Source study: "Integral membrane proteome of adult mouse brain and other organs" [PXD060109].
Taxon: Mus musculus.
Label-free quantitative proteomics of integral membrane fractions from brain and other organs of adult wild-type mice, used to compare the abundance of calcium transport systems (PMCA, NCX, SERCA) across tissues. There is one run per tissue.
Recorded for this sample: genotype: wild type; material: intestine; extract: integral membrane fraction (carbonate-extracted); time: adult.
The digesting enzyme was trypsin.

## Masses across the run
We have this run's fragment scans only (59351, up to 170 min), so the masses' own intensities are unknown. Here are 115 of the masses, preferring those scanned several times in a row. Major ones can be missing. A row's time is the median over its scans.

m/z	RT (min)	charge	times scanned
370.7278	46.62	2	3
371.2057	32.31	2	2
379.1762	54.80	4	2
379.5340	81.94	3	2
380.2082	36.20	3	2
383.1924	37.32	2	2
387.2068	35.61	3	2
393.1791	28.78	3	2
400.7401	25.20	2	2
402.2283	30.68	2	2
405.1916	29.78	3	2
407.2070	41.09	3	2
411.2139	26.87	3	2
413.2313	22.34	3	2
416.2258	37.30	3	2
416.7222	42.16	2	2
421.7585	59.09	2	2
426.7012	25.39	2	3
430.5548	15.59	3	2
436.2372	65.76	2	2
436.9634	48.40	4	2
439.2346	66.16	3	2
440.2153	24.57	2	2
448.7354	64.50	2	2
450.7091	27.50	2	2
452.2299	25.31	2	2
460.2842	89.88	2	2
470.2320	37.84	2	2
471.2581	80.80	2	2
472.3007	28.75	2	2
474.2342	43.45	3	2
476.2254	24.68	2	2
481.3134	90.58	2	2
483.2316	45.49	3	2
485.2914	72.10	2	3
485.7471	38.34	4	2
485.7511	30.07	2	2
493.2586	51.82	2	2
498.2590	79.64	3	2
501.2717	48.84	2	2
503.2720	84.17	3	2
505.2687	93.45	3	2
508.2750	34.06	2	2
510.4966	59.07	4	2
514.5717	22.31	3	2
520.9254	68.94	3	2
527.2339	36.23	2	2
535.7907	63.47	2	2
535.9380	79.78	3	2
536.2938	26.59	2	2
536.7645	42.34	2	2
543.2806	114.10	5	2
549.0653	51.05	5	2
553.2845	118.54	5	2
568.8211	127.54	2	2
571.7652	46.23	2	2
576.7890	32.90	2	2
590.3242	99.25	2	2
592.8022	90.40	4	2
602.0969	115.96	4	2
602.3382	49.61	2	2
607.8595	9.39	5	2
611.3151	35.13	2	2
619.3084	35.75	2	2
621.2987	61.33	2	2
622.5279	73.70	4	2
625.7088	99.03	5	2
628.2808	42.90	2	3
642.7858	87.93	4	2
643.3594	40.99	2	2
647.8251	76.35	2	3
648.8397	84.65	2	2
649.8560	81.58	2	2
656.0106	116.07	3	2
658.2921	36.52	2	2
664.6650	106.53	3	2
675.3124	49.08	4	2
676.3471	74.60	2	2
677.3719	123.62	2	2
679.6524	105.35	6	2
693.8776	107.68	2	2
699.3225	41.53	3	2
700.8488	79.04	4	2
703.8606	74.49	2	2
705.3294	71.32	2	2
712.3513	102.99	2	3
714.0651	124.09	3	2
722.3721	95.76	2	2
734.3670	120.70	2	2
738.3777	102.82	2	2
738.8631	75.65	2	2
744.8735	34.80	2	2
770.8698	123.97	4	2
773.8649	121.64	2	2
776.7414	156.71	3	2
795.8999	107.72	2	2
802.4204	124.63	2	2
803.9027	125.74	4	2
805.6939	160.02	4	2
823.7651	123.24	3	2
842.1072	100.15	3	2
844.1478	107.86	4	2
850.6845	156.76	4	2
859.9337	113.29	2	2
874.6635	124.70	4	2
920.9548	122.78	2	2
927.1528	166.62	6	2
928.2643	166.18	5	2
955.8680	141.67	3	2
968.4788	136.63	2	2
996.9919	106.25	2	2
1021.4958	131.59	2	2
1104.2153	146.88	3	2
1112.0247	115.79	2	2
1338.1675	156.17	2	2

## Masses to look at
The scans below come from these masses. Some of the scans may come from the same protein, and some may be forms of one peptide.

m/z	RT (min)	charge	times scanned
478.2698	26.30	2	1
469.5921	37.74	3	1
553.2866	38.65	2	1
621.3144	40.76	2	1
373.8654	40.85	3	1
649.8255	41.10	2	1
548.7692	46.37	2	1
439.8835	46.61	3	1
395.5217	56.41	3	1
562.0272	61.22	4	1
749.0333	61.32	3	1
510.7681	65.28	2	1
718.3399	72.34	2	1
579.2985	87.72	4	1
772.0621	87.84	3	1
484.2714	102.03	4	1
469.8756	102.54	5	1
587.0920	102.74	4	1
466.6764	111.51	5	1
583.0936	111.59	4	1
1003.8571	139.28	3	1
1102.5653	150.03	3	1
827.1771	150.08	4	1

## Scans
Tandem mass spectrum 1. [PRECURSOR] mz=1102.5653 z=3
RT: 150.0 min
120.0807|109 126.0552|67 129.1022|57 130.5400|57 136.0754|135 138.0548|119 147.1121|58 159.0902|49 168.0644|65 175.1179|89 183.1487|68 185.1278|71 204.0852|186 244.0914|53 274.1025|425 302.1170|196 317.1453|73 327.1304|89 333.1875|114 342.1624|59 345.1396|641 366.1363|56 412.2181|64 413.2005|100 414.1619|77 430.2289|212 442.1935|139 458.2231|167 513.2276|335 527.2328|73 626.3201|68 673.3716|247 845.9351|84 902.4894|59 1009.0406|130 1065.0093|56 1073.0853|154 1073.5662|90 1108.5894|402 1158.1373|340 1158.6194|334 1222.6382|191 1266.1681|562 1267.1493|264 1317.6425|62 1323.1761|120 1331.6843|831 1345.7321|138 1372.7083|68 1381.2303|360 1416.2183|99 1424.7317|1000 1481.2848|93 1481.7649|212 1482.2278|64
Putative peptide: TGDAISVMSEVAQTLLTQDVRVWVFPEGTR - 90%
Explained peaks: [(175.12, "y1"), (333.19, "y3"), (1345.73, "y11"), (673.37, "y11^2+"), (1009.04, "y17^2+"), (1073.09, "y18^2+"), (1108.59, "y19^2+"), (1158.14, "y20^2+"), (1222.64, "y21^2+"), (1266.17, "y22^2+"), (1331.68, "y23^2+"), (1381.23, "y24^2+"), (1424.73, "y25^2+"), (1481.28, "y26^2+"), (274.10, "b3"), (345.14, "b4"), (458.22, "b5"), (1323.18, "y23-NH3^2+"), (1372.71, "y24-NH3^2+"), (1416.22, "y25-NH3^2+"), (327.13, "b4-H2O"), (626.32, "b7-H2O"), (317.15, "a4"), (430.23, "a5"), (185.13, "internal AI"), (244.09, "internal QD"), (120.08, "immonium F"), (159.09, "immonium W")]

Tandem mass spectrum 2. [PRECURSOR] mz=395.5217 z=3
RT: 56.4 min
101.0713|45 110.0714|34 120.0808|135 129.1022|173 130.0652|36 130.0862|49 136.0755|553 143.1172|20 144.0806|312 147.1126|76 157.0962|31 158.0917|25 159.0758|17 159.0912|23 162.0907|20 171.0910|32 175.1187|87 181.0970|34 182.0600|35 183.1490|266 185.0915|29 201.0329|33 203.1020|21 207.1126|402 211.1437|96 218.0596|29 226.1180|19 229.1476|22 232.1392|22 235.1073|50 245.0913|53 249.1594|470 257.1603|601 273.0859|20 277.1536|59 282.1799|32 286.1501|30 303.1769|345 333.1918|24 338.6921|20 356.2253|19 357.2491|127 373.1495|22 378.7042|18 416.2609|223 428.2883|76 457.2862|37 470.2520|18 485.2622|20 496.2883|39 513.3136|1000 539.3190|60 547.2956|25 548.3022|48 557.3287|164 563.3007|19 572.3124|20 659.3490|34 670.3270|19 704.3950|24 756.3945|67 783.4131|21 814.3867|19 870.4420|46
Putative peptide: GC[Carbamidomethyl]PSLAEHWK - 90%
Explained peaks: [(147.11, "y1"), (333.19, "y2"), (470.25, "y3"), (670.33, "y5"), (783.41, "y6"), (870.44, "y7"), (218.06, "b2"), (129.10, "y1-H2O"), (130.09, "y1-NH3"), (110.07, "immonium H"), (159.09, "immonium W")]

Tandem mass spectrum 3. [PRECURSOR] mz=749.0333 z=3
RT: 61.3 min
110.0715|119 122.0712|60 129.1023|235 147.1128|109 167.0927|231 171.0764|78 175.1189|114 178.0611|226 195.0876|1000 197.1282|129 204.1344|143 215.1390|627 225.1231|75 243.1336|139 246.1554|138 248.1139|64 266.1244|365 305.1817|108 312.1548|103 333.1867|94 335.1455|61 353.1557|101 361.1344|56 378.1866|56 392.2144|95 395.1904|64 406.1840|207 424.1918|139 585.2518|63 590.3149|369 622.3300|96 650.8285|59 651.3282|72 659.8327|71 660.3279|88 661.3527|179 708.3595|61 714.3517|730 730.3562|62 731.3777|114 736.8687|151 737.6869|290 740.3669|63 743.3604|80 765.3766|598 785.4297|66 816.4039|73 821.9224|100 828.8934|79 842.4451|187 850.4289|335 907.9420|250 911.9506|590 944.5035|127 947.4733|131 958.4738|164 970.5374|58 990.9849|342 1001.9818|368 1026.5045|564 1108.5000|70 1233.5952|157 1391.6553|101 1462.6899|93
Putative peptide: EISTDGLGGGDC[Carbamidomethyl]LKKPGGAGEAR - 99%
Explained peaks: [(175.12, "y1"), (246.16, "y2"), (714.35, "y8"), (842.45, "y9"), (970.54, "y10"), (622.33, "y12^2+"), (708.36, "y14^2+"), (736.87, "y15^2+"), (765.38, "y16^2+"), (821.92, "y17^2+"), (850.43, "y18^2+"), (907.94, "y19^2+"), (958.47, "y20^2+"), (1001.98, "y21^2+"), (243.13, "b2"), (225.12, "b2-H2O"), (312.15, "b3-H2O"), (585.25, "b6-H2O"), (215.14, "a2"), (743.36, "parent-NH3^3+"), (361.13, "internal STDG")]

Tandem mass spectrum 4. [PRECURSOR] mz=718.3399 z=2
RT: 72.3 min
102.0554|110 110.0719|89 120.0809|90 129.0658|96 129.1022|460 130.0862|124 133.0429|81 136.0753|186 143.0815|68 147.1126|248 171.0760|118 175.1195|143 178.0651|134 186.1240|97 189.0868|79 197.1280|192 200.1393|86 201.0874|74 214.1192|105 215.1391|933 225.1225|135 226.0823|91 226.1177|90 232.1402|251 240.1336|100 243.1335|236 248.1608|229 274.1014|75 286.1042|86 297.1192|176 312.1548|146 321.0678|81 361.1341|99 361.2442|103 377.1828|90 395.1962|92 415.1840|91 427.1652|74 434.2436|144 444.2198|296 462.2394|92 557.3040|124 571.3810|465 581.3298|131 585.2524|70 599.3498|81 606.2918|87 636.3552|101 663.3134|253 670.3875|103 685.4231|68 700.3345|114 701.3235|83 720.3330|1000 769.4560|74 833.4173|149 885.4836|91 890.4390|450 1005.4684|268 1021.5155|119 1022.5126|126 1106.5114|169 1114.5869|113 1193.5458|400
Putative peptide: EISTDGLGGGDC[Propionamide]LK - 75%
Explained peaks: [(147.11, "y1"), (434.24, "y3"), (606.29, "y5"), (663.31, "y6"), (720.33, "y7"), (833.42, "y8"), (890.44, "y9"), (1005.47, "y10"), (1106.51, "y11"), (1193.55, "y12"), (243.13, "b2"), (129.10, "y1-H2O"), (130.09, "y1-NH3"), (225.12, "b2-H2O"), (312.15, "b3-H2O"), (585.25, "b6-H2O"), (102.06, "a1"), (215.14, "a2"), (171.08, "internal ST-H2O"), (189.09, "internal ST"), (274.10, "internal TDG"), (361.13, "internal STDG")]

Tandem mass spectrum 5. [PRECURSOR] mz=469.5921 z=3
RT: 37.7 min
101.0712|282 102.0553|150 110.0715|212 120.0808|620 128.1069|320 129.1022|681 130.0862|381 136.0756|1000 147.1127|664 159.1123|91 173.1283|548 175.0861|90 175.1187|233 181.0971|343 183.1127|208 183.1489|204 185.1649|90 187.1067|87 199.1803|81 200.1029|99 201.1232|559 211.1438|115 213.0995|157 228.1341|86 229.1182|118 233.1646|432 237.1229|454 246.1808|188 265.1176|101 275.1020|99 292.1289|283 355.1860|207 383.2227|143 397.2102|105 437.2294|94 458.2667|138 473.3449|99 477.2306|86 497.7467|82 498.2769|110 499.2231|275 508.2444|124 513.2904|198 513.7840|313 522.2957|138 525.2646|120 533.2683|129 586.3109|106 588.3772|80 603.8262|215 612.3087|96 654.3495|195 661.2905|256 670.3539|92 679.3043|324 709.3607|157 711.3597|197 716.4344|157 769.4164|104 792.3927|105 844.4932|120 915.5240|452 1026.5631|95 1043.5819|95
Putative peptide: VTYQAQQDKVVK - 99%
Explained peaks: [(147.11, "y1"), (246.18, "y2"), (173.13, "y3^2+"), (473.34, "y4"), (588.38, "y5"), (716.43, "y6"), (844.49, "y7"), (915.52, "y8"), (458.27, "y8^2+"), (1043.58, "y9"), (522.30, "y9^2+"), (603.83, "y10^2+"), (654.35, "y11^2+"), (201.12, "b2"), (129.10, "y1-H2O"), (130.09, "y1-NH3"), (1026.56, "y9-NH3"), (513.29, "y9-H2O^2+"), (513.78, "y9-NH3^2+"), (183.11, "b2-H2O"), (200.10, "internal QA"), (237.12, "internal TY-CO"), (265.12, "internal TY"), (292.13, "internal YQ"), (101.07, "immonium Q"), (136.08, "immonium Y")]

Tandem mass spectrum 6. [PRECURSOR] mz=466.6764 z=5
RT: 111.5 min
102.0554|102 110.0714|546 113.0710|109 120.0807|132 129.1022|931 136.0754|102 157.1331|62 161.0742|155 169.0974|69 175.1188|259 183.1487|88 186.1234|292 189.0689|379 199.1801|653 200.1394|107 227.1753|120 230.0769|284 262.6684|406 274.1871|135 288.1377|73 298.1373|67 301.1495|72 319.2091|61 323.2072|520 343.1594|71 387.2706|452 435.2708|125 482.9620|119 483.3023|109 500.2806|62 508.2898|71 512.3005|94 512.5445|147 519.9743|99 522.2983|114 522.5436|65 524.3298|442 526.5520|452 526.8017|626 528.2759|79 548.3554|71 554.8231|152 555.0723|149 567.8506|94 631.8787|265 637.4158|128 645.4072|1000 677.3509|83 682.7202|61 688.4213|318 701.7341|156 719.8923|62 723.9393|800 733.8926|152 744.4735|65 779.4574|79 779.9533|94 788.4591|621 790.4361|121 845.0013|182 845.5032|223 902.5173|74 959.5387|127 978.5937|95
Putative peptide: IIGKDNLEALQRPMLLHLVR - 99%
Explained peaks: [(175.12, "y1"), (274.19, "y2"), (387.27, "y3"), (524.33, "y4"), (262.67, "y4^2+"), (637.42, "y5"), (319.21, "y5^2+"), (978.59, "y8"), (567.85, "y9^2+"), (631.88, "y10^2+"), (688.42, "y11^2+"), (723.94, "y12^2+"), (482.96, "y12^3+"), (788.46, "y13^2+"), (845.00, "y14^2+"), (959.54, "y16^2+"), (682.72, "y17^3+"), (701.73, "y18^3+"), (227.18, "b2"), (790.44, "b14^2+"), (779.46, "y13-H2O^2+"), (779.95, "y13-NH3^2+"), (199.18, "a2"), (186.12, "internal GK"), (230.08, "internal DN"), (301.15, "internal GKD"), (343.16, "internal DNL"), (102.06, "immonium E"), (110.07, "immonium H"), (845.50, "y14^2+ isotope")]
Probable co-eluting peptide: GMVPILFR (2+, m/z 466.77): b2 189.07, b3 288.14, y3 435.27, y4 548.36, y5 645.41, y6 744.47

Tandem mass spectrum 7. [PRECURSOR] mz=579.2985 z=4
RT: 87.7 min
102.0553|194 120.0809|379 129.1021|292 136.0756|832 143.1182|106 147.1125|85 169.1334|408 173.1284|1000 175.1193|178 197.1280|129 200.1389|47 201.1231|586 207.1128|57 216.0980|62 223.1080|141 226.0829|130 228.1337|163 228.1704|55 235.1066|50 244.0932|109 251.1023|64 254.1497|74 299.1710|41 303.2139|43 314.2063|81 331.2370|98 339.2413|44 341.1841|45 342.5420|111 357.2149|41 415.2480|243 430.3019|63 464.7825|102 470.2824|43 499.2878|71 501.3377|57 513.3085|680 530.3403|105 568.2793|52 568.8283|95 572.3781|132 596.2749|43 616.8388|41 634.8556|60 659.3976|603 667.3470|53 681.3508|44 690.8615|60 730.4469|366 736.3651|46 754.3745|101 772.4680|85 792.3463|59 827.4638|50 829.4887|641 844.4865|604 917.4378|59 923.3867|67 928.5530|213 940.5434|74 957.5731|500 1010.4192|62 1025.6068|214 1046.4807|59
Putative peptide: VKEFYSYENEPVGIENLKR - 99%
Explained peaks: [(175.12, "y1"), (303.21, "y2"), (530.34, "y4"), (772.47, "y6"), (829.49, "y7"), (415.25, "y7^2+"), (928.55, "y8"), (464.78, "y8^2+"), (1025.61, "y9"), (513.31, "y9^2+"), (342.54, "y9^3+"), (634.86, "y11^2+"), (228.17, "b2"), (357.21, "b3"), (667.35, "b5"), (754.37, "b6"), (917.44, "b7"), (1046.48, "b8"), (200.14, "y3-NH3^2+"), (568.83, "y10-H2O^2+"), (690.86, "y12-NH3^2+"), (736.37, "b6-H2O"), (254.15, "internal PVG"), (568.28, "internal KEFY"), (102.06, "immonium E"), (120.08, "immonium F"), (136.08, "immonium Y")]
Probable co-eluting peptide: SILNASAAVALK (2+, m/z 579.35): y1 147.11, b2 201.12, b3 314.21, y4 430.30, b5 499.29, y5 501.34, y6 572.38, y8 730.45, b9 827.46, y9 844.49, y10 957.57

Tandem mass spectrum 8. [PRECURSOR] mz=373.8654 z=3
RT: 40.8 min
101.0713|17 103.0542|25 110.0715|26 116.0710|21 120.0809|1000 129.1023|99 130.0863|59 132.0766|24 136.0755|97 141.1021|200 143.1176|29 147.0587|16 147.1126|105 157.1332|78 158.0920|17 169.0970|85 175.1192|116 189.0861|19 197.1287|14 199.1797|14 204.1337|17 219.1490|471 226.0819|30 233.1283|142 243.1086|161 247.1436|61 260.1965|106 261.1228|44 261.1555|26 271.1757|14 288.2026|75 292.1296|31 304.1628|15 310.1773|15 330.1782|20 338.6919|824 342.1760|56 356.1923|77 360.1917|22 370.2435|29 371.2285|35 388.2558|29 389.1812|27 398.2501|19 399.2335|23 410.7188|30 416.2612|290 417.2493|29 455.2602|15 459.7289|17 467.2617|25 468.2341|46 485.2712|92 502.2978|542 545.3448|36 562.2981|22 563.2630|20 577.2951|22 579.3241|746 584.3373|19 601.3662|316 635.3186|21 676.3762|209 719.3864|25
Putative peptide: ALDTC[Propionamide]KIER - 40%
Explained peaks: [(175.12, "y1"), (304.16, "y2"), (417.25, "y3"), (545.34, "y4"), (719.39, "y5"), (360.19, "y5^2+"), (410.72, "y6^2+"), (468.23, "y7^2+"), (158.09, "y1-NH3"), (399.23, "y3-H2O"), (459.73, "y7-NH3^2+"), (157.13, "a2")]

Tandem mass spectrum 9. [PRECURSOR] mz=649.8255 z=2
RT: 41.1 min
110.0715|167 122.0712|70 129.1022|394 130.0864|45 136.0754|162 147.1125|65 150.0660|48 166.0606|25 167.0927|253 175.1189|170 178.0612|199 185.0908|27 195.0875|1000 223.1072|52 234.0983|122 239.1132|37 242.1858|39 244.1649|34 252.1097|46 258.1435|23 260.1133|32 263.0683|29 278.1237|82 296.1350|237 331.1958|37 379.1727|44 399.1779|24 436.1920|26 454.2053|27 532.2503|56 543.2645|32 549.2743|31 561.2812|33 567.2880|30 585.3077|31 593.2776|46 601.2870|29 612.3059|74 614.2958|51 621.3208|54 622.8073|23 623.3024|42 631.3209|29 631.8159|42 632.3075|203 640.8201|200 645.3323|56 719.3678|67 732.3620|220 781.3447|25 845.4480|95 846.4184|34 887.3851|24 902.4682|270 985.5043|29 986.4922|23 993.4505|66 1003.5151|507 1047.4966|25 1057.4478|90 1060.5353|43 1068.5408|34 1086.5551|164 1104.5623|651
Putative peptide: GHTTGLSLNNER - 99%
Explained peaks: [(175.12, "y1"), (532.25, "y4"), (645.33, "y5"), (732.36, "y6"), (845.45, "y7"), (902.47, "y8"), (1003.52, "y9"), (1104.56, "y10"), (621.32, "y11^2+"), (195.09, "b2"), (296.14, "b3"), (454.21, "b5"), (567.29, "b6"), (985.50, "y9-H2O"), (986.49, "y9-NH3"), (1086.56, "y10-H2O"), (612.31, "y11-H2O^2+"), (278.12, "b3-H2O"), (379.17, "b4-H2O"), (436.19, "b5-H2O"), (549.27, "b6-H2O"), (167.09, "a2"), (640.82, "parent-H2O^2+"), (239.11, "internal HT"), (258.14, "internal GLS"), (110.07, "immonium H")]

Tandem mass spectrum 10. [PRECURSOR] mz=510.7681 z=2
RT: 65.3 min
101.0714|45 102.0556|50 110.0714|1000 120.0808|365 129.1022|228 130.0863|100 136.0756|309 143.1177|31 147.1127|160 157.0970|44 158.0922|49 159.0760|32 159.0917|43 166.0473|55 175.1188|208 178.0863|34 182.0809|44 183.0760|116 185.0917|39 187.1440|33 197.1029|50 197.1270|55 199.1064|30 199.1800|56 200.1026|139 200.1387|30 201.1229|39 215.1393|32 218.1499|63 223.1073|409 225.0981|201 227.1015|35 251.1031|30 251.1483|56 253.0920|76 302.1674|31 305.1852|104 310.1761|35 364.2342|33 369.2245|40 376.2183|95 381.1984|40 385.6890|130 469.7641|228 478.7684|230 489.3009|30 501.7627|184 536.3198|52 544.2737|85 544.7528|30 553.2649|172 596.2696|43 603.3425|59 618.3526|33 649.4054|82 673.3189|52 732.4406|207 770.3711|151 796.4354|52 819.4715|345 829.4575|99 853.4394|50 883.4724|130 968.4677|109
Putative peptide: HSM[Oxidation]LTIFR - 99%
Explained peaks: [(175.12, "y1"), (536.32, "y4"), (649.41, "y5"), (796.44, "y6"), (883.47, "y7"), (225.10, "b2"), (158.09, "y1-NH3"), (732.44, "y6-CH4SO"), (819.47, "y7-CH4SO"), (197.10, "a2"), (478.77, "parent-CH4SO^2+"), (501.76, "parent-H2O^2+"), (110.07, "immonium H"), (120.08, "immonium F")]

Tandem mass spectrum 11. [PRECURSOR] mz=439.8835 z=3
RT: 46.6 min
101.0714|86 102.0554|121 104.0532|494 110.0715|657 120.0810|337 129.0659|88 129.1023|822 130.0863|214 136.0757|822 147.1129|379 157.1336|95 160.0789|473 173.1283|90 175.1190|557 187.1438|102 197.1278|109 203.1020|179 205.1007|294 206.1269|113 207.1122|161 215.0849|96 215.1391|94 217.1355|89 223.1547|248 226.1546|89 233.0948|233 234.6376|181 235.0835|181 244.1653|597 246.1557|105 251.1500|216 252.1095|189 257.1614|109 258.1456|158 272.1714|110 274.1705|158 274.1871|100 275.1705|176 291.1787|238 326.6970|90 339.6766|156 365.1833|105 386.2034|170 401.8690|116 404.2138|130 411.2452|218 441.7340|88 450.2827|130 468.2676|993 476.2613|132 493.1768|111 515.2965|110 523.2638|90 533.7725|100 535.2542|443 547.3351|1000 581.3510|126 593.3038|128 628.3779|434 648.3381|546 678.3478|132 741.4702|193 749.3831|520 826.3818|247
Putative peptide: NHN[Deamidated]GSM[Oxidation]LPFKR - 98%
Explained peaks: [(175.12, "y1"), (450.28, "y3"), (547.34, "y4"), (274.17, "y4^2+"), (476.26, "y8^2+"), (533.77, "y9^2+"), (401.87, "y10^3+"), (252.11, "b2"), (235.08, "b2-NH3"), (493.18, "b5-H2O"), (104.05, "immonium M"), (110.07, "immonium H"), (120.08, "immonium F")]

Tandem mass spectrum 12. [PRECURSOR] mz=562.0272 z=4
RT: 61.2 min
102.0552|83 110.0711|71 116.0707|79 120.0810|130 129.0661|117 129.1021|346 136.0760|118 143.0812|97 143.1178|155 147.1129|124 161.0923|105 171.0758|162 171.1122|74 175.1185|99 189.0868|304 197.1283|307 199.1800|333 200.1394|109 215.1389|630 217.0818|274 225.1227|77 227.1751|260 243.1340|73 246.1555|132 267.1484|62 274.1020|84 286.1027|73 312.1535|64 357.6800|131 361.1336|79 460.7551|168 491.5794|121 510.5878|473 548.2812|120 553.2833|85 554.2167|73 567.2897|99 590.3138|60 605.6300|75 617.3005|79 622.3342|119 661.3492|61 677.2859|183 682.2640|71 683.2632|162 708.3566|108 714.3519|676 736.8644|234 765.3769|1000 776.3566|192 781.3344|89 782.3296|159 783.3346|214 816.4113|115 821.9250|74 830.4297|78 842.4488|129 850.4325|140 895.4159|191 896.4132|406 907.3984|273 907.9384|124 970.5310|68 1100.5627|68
Same neutral mass as scan 3, at another charge and at about the same time. The peaks in common include that scan's y9, y12^2+, y14^2+, y15^2+, y16^2+, y17^2+, y18^2+ and y19^2+.
Putative peptide: EISTDGLGGGDC[Carbamidomethyl]LKKPGGAGEAR - 99%
Explained peaks: [(175.12, "y1"), (246.16, "y2"), (617.30, "y7"), (714.35, "y8"), (357.68, "y8^2+"), (842.45, "y9"), (622.33, "y12^2+"), (708.36, "y14^2+"), (736.86, "y15^2+"), (491.58, "y15^3+"), (765.38, "y16^2+"), (510.59, "y16^3+"), (821.93, "y17^2+"), (548.28, "y17^3+"), (850.43, "y18^2+"), (567.29, "y18^3+"), (907.94, "y19^2+"), (605.63, "y19^3+"), (243.13, "b2"), (225.12, "b2-H2O"), (312.15, "b3-H2O"), (102.06, "a1"), (215.14, "a2"), (129.07, "internal GA"), (143.12, "internal GL-CO"), (161.09, "internal ST-CO"), (171.08, "internal ST-H2O"), (171.11, "internal GL"), (189.09, "internal ST"), (217.08, "internal TD"), (274.10, "internal TDG"), (361.13, "internal STDG")]

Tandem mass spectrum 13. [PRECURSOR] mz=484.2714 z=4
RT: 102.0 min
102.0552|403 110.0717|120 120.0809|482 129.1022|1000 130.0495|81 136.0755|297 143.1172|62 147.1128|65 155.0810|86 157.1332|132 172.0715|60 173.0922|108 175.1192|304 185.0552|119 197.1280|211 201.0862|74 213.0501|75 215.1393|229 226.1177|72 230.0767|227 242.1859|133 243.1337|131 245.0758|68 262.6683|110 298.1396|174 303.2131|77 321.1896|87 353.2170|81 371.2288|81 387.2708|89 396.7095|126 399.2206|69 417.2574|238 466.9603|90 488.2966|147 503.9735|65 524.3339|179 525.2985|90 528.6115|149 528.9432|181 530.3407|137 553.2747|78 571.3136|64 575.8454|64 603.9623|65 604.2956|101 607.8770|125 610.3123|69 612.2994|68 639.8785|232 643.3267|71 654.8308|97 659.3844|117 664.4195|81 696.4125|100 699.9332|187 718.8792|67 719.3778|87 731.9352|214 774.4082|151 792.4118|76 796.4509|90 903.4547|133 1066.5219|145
Against scan 6, this peptide measures about 395.29 Da lighter. Recurring here: that scan's y1, y3, y4 and y4^2+.
Putative peptide: DNLEALQRPM[Oxidation]LLHLVR - 99%
Explained peaks: [(175.12, "y1"), (387.27, "y3"), (524.33, "y4"), (262.67, "y4^2+"), (575.85, "y9^2+"), (639.88, "y10^2+"), (696.41, "y11^2+"), (731.94, "y12^2+"), (488.30, "y12^3+"), (796.45, "y13^2+"), (230.08, "b2"), (774.41, "b13^2+"), (607.88, "y10-CH4SO^2+"), (664.42, "y11-CH4SO^2+"), (699.93, "y12-CH4SO^2+"), (213.05, "b2-NH3"), (102.06, "immonium E"), (110.07, "immonium H")]

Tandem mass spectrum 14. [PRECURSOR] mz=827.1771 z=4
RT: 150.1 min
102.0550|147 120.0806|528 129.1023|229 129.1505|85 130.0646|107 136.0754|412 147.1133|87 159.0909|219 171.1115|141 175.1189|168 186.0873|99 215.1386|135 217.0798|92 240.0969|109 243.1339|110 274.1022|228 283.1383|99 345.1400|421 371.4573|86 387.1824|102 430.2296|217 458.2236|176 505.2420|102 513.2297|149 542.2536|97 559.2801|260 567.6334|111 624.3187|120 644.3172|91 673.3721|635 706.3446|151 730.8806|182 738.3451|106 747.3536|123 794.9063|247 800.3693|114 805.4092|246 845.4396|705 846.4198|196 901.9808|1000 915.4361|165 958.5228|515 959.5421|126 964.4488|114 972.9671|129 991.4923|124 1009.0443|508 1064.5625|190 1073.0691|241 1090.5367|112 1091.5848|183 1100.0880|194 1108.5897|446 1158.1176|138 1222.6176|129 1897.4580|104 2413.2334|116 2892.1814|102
The same neutral mass as scan 1, in a different charge state and at about the same time. Recurring here: that scan's b3, b4, b5, y1, y11^2+, y17^2+, y18^2+ and y19^2+.
Putative peptide: TGDAISVMSEVAQTLLTQDVRVWVFPEGTR - 99%
Explained peaks: [(175.12, "y1"), (559.28, "y5"), (706.34, "y6"), (805.41, "y7"), (991.49, "y8"), (673.37, "y11^2+"), (730.88, "y12^2+"), (794.91, "y13^2+"), (845.44, "y14^2+"), (901.98, "y15^2+"), (958.52, "y16^2+"), (1009.04, "y17^2+"), (1073.07, "y18^2+"), (1108.59, "y19^2+"), (274.10, "b3"), (345.14, "b4"), (458.22, "b5"), (644.32, "b7"), (1158.12, "b22^2+"), (542.25, "y5-NH3"), (1064.56, "y18-NH3^2+"), (1100.09, "y19-NH3^2+"), (430.23, "a5"), (171.11, "internal VA"), (215.14, "internal TL"), (217.08, "internal SE"), (102.06, "immonium E"), (120.08, "immonium F"), (159.09, "immonium W")]

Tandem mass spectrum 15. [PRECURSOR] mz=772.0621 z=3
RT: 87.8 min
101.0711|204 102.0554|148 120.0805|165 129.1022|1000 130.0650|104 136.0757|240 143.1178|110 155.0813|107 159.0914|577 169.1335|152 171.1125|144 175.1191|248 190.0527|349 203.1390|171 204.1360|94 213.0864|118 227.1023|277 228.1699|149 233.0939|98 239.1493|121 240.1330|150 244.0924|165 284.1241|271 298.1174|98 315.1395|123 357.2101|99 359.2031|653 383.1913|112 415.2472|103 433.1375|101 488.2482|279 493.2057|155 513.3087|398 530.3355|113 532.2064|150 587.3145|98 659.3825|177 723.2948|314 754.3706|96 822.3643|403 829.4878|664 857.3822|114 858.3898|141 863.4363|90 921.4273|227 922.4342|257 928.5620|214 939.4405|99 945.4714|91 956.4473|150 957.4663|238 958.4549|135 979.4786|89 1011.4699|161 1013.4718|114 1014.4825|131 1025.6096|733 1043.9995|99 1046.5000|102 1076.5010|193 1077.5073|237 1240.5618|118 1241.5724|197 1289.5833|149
Same neutral mass as scan 7, at another charge and at about the same time. Shared peaks include that scan's b8, y1, y4, y7, y7^2+, y8, y9 and y9^2+.
Putative peptide: VKEFYSYENEPVGIENLKR - 99%
Explained peaks: [(175.12, "y1"), (530.34, "y4"), (659.38, "y5"), (829.49, "y7"), (415.25, "y7^2+"), (928.56, "y8"), (1025.61, "y9"), (513.31, "y9^2+"), (979.48, "y16^2+"), (1044.00, "y17^2+"), (228.17, "b2"), (357.21, "b3"), (754.37, "b6"), (1046.50, "b8"), (1289.58, "b10"), (383.19, "internal EPVG"), (102.06, "immonium E"), (120.08, "immonium F"), (136.08, "immonium Y")]
Probable co-eluting peptide: KQPDFSTSGQWQVVTEC[Carbamidomethyl]EGK (3+, m/z 771.03): y2 204.14, y4 493.21, y6 723.29, y7 822.36, y8 921.43, b10 1076.50

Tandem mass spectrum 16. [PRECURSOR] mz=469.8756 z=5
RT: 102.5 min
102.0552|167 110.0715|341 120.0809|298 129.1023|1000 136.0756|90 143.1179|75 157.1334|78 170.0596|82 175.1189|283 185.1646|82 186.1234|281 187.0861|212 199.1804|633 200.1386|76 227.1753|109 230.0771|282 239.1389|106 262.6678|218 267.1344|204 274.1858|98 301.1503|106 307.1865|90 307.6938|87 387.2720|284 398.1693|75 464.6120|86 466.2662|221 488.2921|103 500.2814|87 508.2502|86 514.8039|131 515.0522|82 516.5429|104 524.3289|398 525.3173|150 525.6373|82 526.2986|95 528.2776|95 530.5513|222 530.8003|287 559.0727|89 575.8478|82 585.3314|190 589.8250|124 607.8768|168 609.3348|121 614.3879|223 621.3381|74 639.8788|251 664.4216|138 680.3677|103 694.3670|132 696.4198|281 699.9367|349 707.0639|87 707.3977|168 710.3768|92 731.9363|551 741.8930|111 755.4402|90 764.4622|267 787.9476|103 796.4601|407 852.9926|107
Against scan 6, this peptide measures about 16.00 Da heavier. Recurring here: that scan's b2, y1, y2, y3, y4 and y4^2+. Moved by the same mass, divided by the ion's charge: scan 6's y9^2+ to 575.85, y10^2+ to 639.88, y11^2+ to 696.42, y12^2+ to 731.94, y12^3+ to 488.29.
Putative peptide: IIGKDNLEALQRPM[Oxidation]LLHLVR - 99%
Explained peaks: [(175.12, "y1"), (274.19, "y2"), (387.27, "y3"), (524.33, "y4"), (262.67, "y4^2+"), (575.85, "y9^2+"), (639.88, "y10^2+"), (696.42, "y11^2+"), (464.61, "y11^3+"), (731.94, "y12^2+"), (488.29, "y12^3+"), (796.46, "y13^2+"), (852.99, "y14^2+"), (707.06, "y18^3+"), (227.18, "b2"), (607.88, "y10-CH4SO^2+"), (664.42, "y11-CH4SO^2+"), (699.94, "y12-CH4SO^2+"), (764.46, "y13-CH4SO^2+"), (787.95, "y13-NH3^2+"), (589.83, "b11-NH3^2+"), (199.18, "a2"), (466.27, "parent-H2O^5+"), (186.12, "internal GK"), (230.08, "internal DN"), (301.15, "internal GKD"), (102.06, "immonium E"), (110.07, "immonium H"), (707.40, "y18^3+ isotope")]

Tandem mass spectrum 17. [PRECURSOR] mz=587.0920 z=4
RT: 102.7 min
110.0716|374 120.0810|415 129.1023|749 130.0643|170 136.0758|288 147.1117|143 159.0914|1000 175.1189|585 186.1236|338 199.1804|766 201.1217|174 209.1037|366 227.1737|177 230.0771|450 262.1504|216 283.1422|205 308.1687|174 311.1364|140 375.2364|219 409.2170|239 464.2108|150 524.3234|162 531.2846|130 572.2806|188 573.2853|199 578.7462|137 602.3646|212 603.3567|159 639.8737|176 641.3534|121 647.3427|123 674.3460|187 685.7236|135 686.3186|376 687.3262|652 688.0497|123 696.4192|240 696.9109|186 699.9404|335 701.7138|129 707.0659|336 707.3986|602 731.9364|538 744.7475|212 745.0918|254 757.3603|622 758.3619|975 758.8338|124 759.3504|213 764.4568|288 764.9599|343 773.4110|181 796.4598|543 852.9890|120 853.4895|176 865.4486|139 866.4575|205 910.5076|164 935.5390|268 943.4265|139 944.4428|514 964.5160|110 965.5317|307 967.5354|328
The same neutral mass as scan 16, at another charge and at about the same time. The peaks in common include scan 16's y1, y4, y10^2+, y11^2+, y12^2+, y13^2+, y14^2+ and y18^3+.
Putative peptide: IIGKDNLEALQRPM[Oxidation]LLHLVR - 99%
Explained peaks: [(175.12, "y1"), (524.32, "y4"), (639.87, "y10^2+"), (696.42, "y11^2+"), (731.94, "y12^2+"), (796.46, "y13^2+"), (852.99, "y14^2+"), (967.54, "y16^2+"), (688.05, "y17^3+"), (707.07, "y18^3+"), (744.75, "y19^3+"), (227.17, "b2"), (641.35, "b6"), (764.46, "y13-CH4SO^2+"), (866.46, "b8-NH3"), (199.18, "a2"), (110.07, "immonium H"), (707.40, "y18^3+ isotope"), (764.96, "y13-CH4SO^2+ isotope"), (853.49, "y14^2+ isotope")]
Probable co-eluting peptide: DNWANYFSR (2+, m/z 586.76): b2 230.08, y2 262.15, y3 409.22, y4 572.28, y5 686.32, y6 757.36

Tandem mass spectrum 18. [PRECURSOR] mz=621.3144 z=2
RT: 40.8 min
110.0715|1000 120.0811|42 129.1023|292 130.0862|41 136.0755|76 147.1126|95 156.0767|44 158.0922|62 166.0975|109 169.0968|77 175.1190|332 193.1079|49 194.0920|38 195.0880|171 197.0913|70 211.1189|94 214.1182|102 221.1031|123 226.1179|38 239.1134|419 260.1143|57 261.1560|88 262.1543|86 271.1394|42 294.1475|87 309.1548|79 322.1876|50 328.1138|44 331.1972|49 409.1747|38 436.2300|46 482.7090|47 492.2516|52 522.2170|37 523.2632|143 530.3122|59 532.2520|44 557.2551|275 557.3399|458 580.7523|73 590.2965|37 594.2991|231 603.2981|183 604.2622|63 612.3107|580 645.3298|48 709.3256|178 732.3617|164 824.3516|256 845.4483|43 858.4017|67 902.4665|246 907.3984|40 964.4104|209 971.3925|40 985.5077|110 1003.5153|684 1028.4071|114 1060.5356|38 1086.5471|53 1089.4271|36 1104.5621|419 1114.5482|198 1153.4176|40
Compared with scan 9, the neutral mass is about 57.02 Da lighter. The peaks in common include scan 9's y1, y4, y5, y6, y7, y8, y9 and y10. Moved by the same mass: scan 9's b3 to 239.11 (b2 here).
Putative peptide: HTTGLSLNNER - 99%
Explained peaks: [(175.12, "y1"), (532.25, "y4"), (645.33, "y5"), (732.36, "y6"), (845.45, "y7"), (902.47, "y8"), (1003.52, "y9"), (1104.56, "y10"), (239.11, "b2"), (158.09, "y1-NH3"), (985.51, "y9-H2O"), (1086.55, "y10-H2O"), (221.10, "b2-H2O"), (492.25, "b5-H2O"), (211.12, "a2"), (612.31, "parent-H2O^2+"), (110.07, "immonium H")]

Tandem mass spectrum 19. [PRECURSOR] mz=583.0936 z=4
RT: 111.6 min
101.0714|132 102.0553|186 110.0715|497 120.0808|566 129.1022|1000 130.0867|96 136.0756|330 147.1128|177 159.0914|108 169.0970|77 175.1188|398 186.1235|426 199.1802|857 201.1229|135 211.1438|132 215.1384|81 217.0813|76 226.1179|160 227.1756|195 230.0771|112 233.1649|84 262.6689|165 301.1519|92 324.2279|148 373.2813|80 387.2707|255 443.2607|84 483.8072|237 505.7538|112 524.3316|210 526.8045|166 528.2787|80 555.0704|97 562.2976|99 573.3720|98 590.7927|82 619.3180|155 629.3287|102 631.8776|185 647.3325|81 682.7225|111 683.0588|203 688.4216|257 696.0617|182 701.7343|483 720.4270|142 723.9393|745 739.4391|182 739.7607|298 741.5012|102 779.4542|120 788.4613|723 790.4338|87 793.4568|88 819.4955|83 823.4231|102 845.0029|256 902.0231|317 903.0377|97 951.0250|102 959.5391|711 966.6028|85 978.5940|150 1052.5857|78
Same neutral mass as scan 6, at another charge and at about the same time. Shared peaks include scan 6's y10^2+, y11^2+, y12^2+, y13^2+, y14^2+, y16^2+, y17^3+ and y18^3+.
Putative peptide: IIGKDNLEALQRPMLLHLVR - 99%
Explained peaks: [(175.12, "y1"), (387.27, "y3"), (524.33, "y4"), (262.67, "y4^2+"), (978.59, "y8"), (631.88, "y10^2+"), (688.42, "y11^2+"), (723.94, "y12^2+"), (788.46, "y13^2+"), (845.00, "y14^2+"), (902.02, "y15^2+"), (959.54, "y16^2+"), (682.72, "y17^3+"), (701.73, "y18^3+"), (227.18, "b2"), (790.43, "b14^2+"), (779.45, "y13-H2O^2+"), (951.03, "y16-NH3^2+"), (199.18, "a2"), (186.12, "internal GK"), (230.08, "internal DN"), (301.15, "internal GKD"), (101.07, "immonium Q"), (102.06, "immonium E"), (110.07, "immonium H"), (683.06, "y17^3+ isotope")]

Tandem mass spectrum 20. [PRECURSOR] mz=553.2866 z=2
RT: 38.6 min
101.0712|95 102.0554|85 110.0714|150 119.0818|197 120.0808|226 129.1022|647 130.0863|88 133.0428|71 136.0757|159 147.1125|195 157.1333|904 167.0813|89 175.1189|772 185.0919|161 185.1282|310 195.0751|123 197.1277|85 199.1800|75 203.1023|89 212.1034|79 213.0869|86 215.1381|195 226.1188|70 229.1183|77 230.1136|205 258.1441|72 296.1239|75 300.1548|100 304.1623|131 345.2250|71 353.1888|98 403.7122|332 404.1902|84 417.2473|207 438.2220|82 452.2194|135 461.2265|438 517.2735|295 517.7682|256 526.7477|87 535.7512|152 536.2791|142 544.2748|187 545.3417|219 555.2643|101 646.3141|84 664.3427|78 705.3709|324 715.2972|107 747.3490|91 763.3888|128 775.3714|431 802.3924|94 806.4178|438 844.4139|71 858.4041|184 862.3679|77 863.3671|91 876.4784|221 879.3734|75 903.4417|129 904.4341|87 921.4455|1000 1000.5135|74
Putative peptide: ALDTC[Carbamidomethyl]KIER - 99%
Explained peaks: [(175.12, "y1"), (304.16, "y2"), (417.25, "y3"), (545.34, "y4"), (705.37, "y5"), (353.19, "y5^2+"), (806.42, "y6"), (403.71, "y6^2+"), (921.45, "y7"), (461.23, "y7^2+"), (517.77, "y8^2+"), (185.13, "b2"), (300.15, "b3"), (903.44, "y7-H2O"), (452.22, "y7-H2O^2+"), (157.13, "a2"), (229.12, "internal LD"), (102.06, "immonium E"), (133.04, "immonium C(cam)")]

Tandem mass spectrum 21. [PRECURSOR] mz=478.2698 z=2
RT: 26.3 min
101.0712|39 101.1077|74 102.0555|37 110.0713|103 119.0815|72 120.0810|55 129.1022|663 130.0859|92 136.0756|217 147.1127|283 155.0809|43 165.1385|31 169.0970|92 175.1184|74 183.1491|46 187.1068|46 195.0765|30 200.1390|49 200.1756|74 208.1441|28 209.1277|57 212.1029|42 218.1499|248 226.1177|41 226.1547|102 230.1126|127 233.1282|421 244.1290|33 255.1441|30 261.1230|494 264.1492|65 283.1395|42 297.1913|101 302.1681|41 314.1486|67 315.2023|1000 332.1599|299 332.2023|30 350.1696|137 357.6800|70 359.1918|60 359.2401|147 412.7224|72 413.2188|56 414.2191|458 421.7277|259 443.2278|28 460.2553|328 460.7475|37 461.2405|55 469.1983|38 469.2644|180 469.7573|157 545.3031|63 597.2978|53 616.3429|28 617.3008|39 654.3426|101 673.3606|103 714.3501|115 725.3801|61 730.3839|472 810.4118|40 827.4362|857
Putative peptide: KPGGAGEARL - 99%
Explained peaks: [(359.24, "y3"), (545.30, "y5"), (616.34, "y6"), (673.36, "y7"), (730.38, "y8"), (827.44, "y9"), (414.22, "y9^2+"), (226.15, "b2"), (597.30, "b7"), (412.72, "b9^2+"), (264.15, "y5-H2O^2+"), (810.41, "y9-NH3"), (208.14, "b2-H2O"), (209.13, "b2-NH3"), (226.12, "b6-NH3^2+"), (101.11, "a1"), (469.26, "parent-H2O^2+"), (469.76, "parent-NH3^2+"), (212.10, "internal PGG"), (283.14, "internal PGGA"), (102.06, "immonium E")]

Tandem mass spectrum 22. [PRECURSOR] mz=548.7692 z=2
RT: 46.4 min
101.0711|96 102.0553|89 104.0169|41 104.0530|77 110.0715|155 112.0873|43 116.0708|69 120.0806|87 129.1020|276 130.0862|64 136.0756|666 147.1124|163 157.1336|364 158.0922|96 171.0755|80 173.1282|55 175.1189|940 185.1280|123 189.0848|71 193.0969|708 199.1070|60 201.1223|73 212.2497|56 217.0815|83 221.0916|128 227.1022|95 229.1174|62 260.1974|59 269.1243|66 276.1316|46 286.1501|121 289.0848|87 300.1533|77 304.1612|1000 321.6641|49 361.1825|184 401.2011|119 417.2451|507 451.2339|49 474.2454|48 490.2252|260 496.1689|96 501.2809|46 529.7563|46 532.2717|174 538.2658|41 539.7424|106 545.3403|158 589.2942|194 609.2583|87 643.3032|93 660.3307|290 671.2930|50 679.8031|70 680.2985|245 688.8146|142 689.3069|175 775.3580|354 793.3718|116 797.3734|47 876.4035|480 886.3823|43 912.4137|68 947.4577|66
Relative to scan 20, this peptide measures about 9.03 Da lighter. The peaks in common include scan 20's b2, b3, y1, y2, y3 and y4. Moved by the same mass: that scan's y6 to 797.37, y7 to 912.41.
Putative peptide: ALDTC[Trioxidation]KIER - 90%
Explained peaks: [(175.12, "y1"), (304.16, "y2"), (417.25, "y3"), (545.34, "y4"), (797.37, "y6"), (912.41, "y7"), (185.13, "b2"), (300.15, "b3"), (401.20, "b4"), (680.30, "b6"), (793.37, "b7"), (158.09, "y1-NH3"), (286.15, "y2-H2O"), (775.36, "b7-H2O"), (157.13, "a2"), (189.08, "internal DT-CO"), (201.12, "internal LD-CO"), (217.08, "internal DT"), (229.12, "internal LD"), (496.17, "internal DTC[Trioxidation]K"), (102.06, "immonium E"), (112.09, "immonium R-NH3")]

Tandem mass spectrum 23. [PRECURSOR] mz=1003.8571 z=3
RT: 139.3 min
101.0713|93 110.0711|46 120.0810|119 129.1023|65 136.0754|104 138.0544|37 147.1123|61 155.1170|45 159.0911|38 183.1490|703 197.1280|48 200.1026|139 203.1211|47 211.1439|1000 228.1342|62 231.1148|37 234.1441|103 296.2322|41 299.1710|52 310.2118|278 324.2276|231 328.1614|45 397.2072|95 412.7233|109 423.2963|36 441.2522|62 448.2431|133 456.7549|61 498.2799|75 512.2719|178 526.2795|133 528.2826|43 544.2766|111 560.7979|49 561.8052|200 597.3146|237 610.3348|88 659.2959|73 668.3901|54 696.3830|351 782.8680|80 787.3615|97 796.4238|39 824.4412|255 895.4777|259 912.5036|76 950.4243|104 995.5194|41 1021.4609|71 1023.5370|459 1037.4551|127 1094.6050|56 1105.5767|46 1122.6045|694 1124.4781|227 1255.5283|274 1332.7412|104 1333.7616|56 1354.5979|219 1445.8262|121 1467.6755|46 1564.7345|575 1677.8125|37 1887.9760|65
Putative peptide: GAFHLAVQAQVPIIPIVMSSYQDFYSK - 99%
Explained peaks: [(147.11, "y1"), (234.14, "y2"), (397.21, "y3"), (544.28, "y4"), (787.36, "y6"), (950.42, "y7"), (1037.46, "y8"), (1124.48, "y9"), (1255.53, "y10"), (1354.60, "y11"), (1467.68, "y12"), (1564.73, "y13"), (782.87, "y13^2+"), (1677.81, "y14"), (526.28, "b5"), (597.31, "b6"), (696.38, "b7"), (824.44, "b8"), (412.72, "b8^2+"), (895.48, "b9"), (448.24, "b9^2+"), (1023.54, "b10"), (512.27, "b10^2+"), (1122.60, "b11"), (561.81, "b11^2+"), (610.33, "b12^2+"), (1332.74, "b13"), (1445.83, "b14"), (129.10, "y1-H2O"), (1105.58, "b11-NH3"), (101.07, "a2"), (498.28, "a5"), (668.39, "a7"), (1094.61, "a11"), (183.15, "internal PI-CO"), (197.13, "internal VP"), (200.10, "internal QA"), (203.12, "internal VM-CO"), (211.14, "internal PI"), (228.13, "internal VQ"), (231.11, "internal VM"), (299.17, "internal AVQ"), (310.21, "internal VPI"), (324.23, "internal PII"), (328.16, "internal QAQ"), (423.30, "internal VPII"), (441.25, "internal PIVM"), (528.28, "internal PIVMS"), (110.07, "immonium H"), (120.08, "immonium F"), (136.08, "immonium Y")]

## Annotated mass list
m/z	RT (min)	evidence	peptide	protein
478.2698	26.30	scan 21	KPGGAGEARL	Agpat1
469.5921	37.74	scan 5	VTYQAQQDKVVK	Mttp
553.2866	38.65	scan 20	ALDTC[Carbamidomethyl]KIER	Mttp
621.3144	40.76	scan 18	HTTGLSLNNER	Mttp
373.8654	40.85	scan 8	ALDTC[Propionamide]KIER (only a guess)	Mttp, if the peptide is right
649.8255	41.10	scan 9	GHTTGLSLNNER	Mttp
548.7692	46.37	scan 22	ALDTC[Trioxidation]KIER	Mttp
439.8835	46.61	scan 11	NHN[Deamidated]GSM[Oxidation]LPFKR	Agpat1
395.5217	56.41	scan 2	GC[Carbamidomethyl]PSLAEHWK	Mttp
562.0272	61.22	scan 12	EISTDGLGGGDC[Carbamidomethyl]LKKPGGAGEAR	Agpat1
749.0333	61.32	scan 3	EISTDGLGGGDC[Carbamidomethyl]LKKPGGAGEAR	Agpat1
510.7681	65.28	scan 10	HSM[Oxidation]LTIFR	Agpat1
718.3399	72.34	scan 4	EISTDGLGGGDC[Propionamide]LK (uncertain)	Agpat1, if the peptide is right
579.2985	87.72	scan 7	VKEFYSYENEPVGIENLKR	Mttp
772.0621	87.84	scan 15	VKEFYSYENEPVGIENLKR	Mttp
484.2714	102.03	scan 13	DNLEALQRPM[Oxidation]LLHLVR	Mttp
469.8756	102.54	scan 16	IIGKDNLEALQRPM[Oxidation]LLHLVR	Mttp
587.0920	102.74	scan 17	IIGKDNLEALQRPM[Oxidation]LLHLVR	Mttp
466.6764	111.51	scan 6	IIGKDNLEALQRPMLLHLVR	Mttp
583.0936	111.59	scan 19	IIGKDNLEALQRPMLLHLVR	Mttp
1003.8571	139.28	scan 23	GAFHLAVQAQVPIIPIVMSSYQDFYSK	Agpat1
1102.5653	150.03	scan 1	TGDAISVMSEVAQTLLTQDVRVWVFPEGTR	Agpat1
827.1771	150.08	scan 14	TGDAISVMSEVAQTLLTQDVRVWVFPEGTR	Agpat1

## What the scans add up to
- Scans 1, 3, 10, 11, 12, 14, 21 and 23: 6 peptides of 1-acyl-sn-glycerol-3-phosphate acyltransferase alpha (Agpat1, O35083). These scans cover residues 149-216 and 254-285 of its 285 residues. Scan 4 may belong here too.
- Scans 2, 5, 6, 7, 9, 13, 15, 16, 17, 18, 19, 20 and 22: 8 peptides of Microsomal triglyceride transfer protein large subunit (Mttp, O08601). These scans cover residues 21-32, 110-129, 132-150, 176-187, 190-198 and 300-309 of its 894 residues. Scan 8 may belong here too.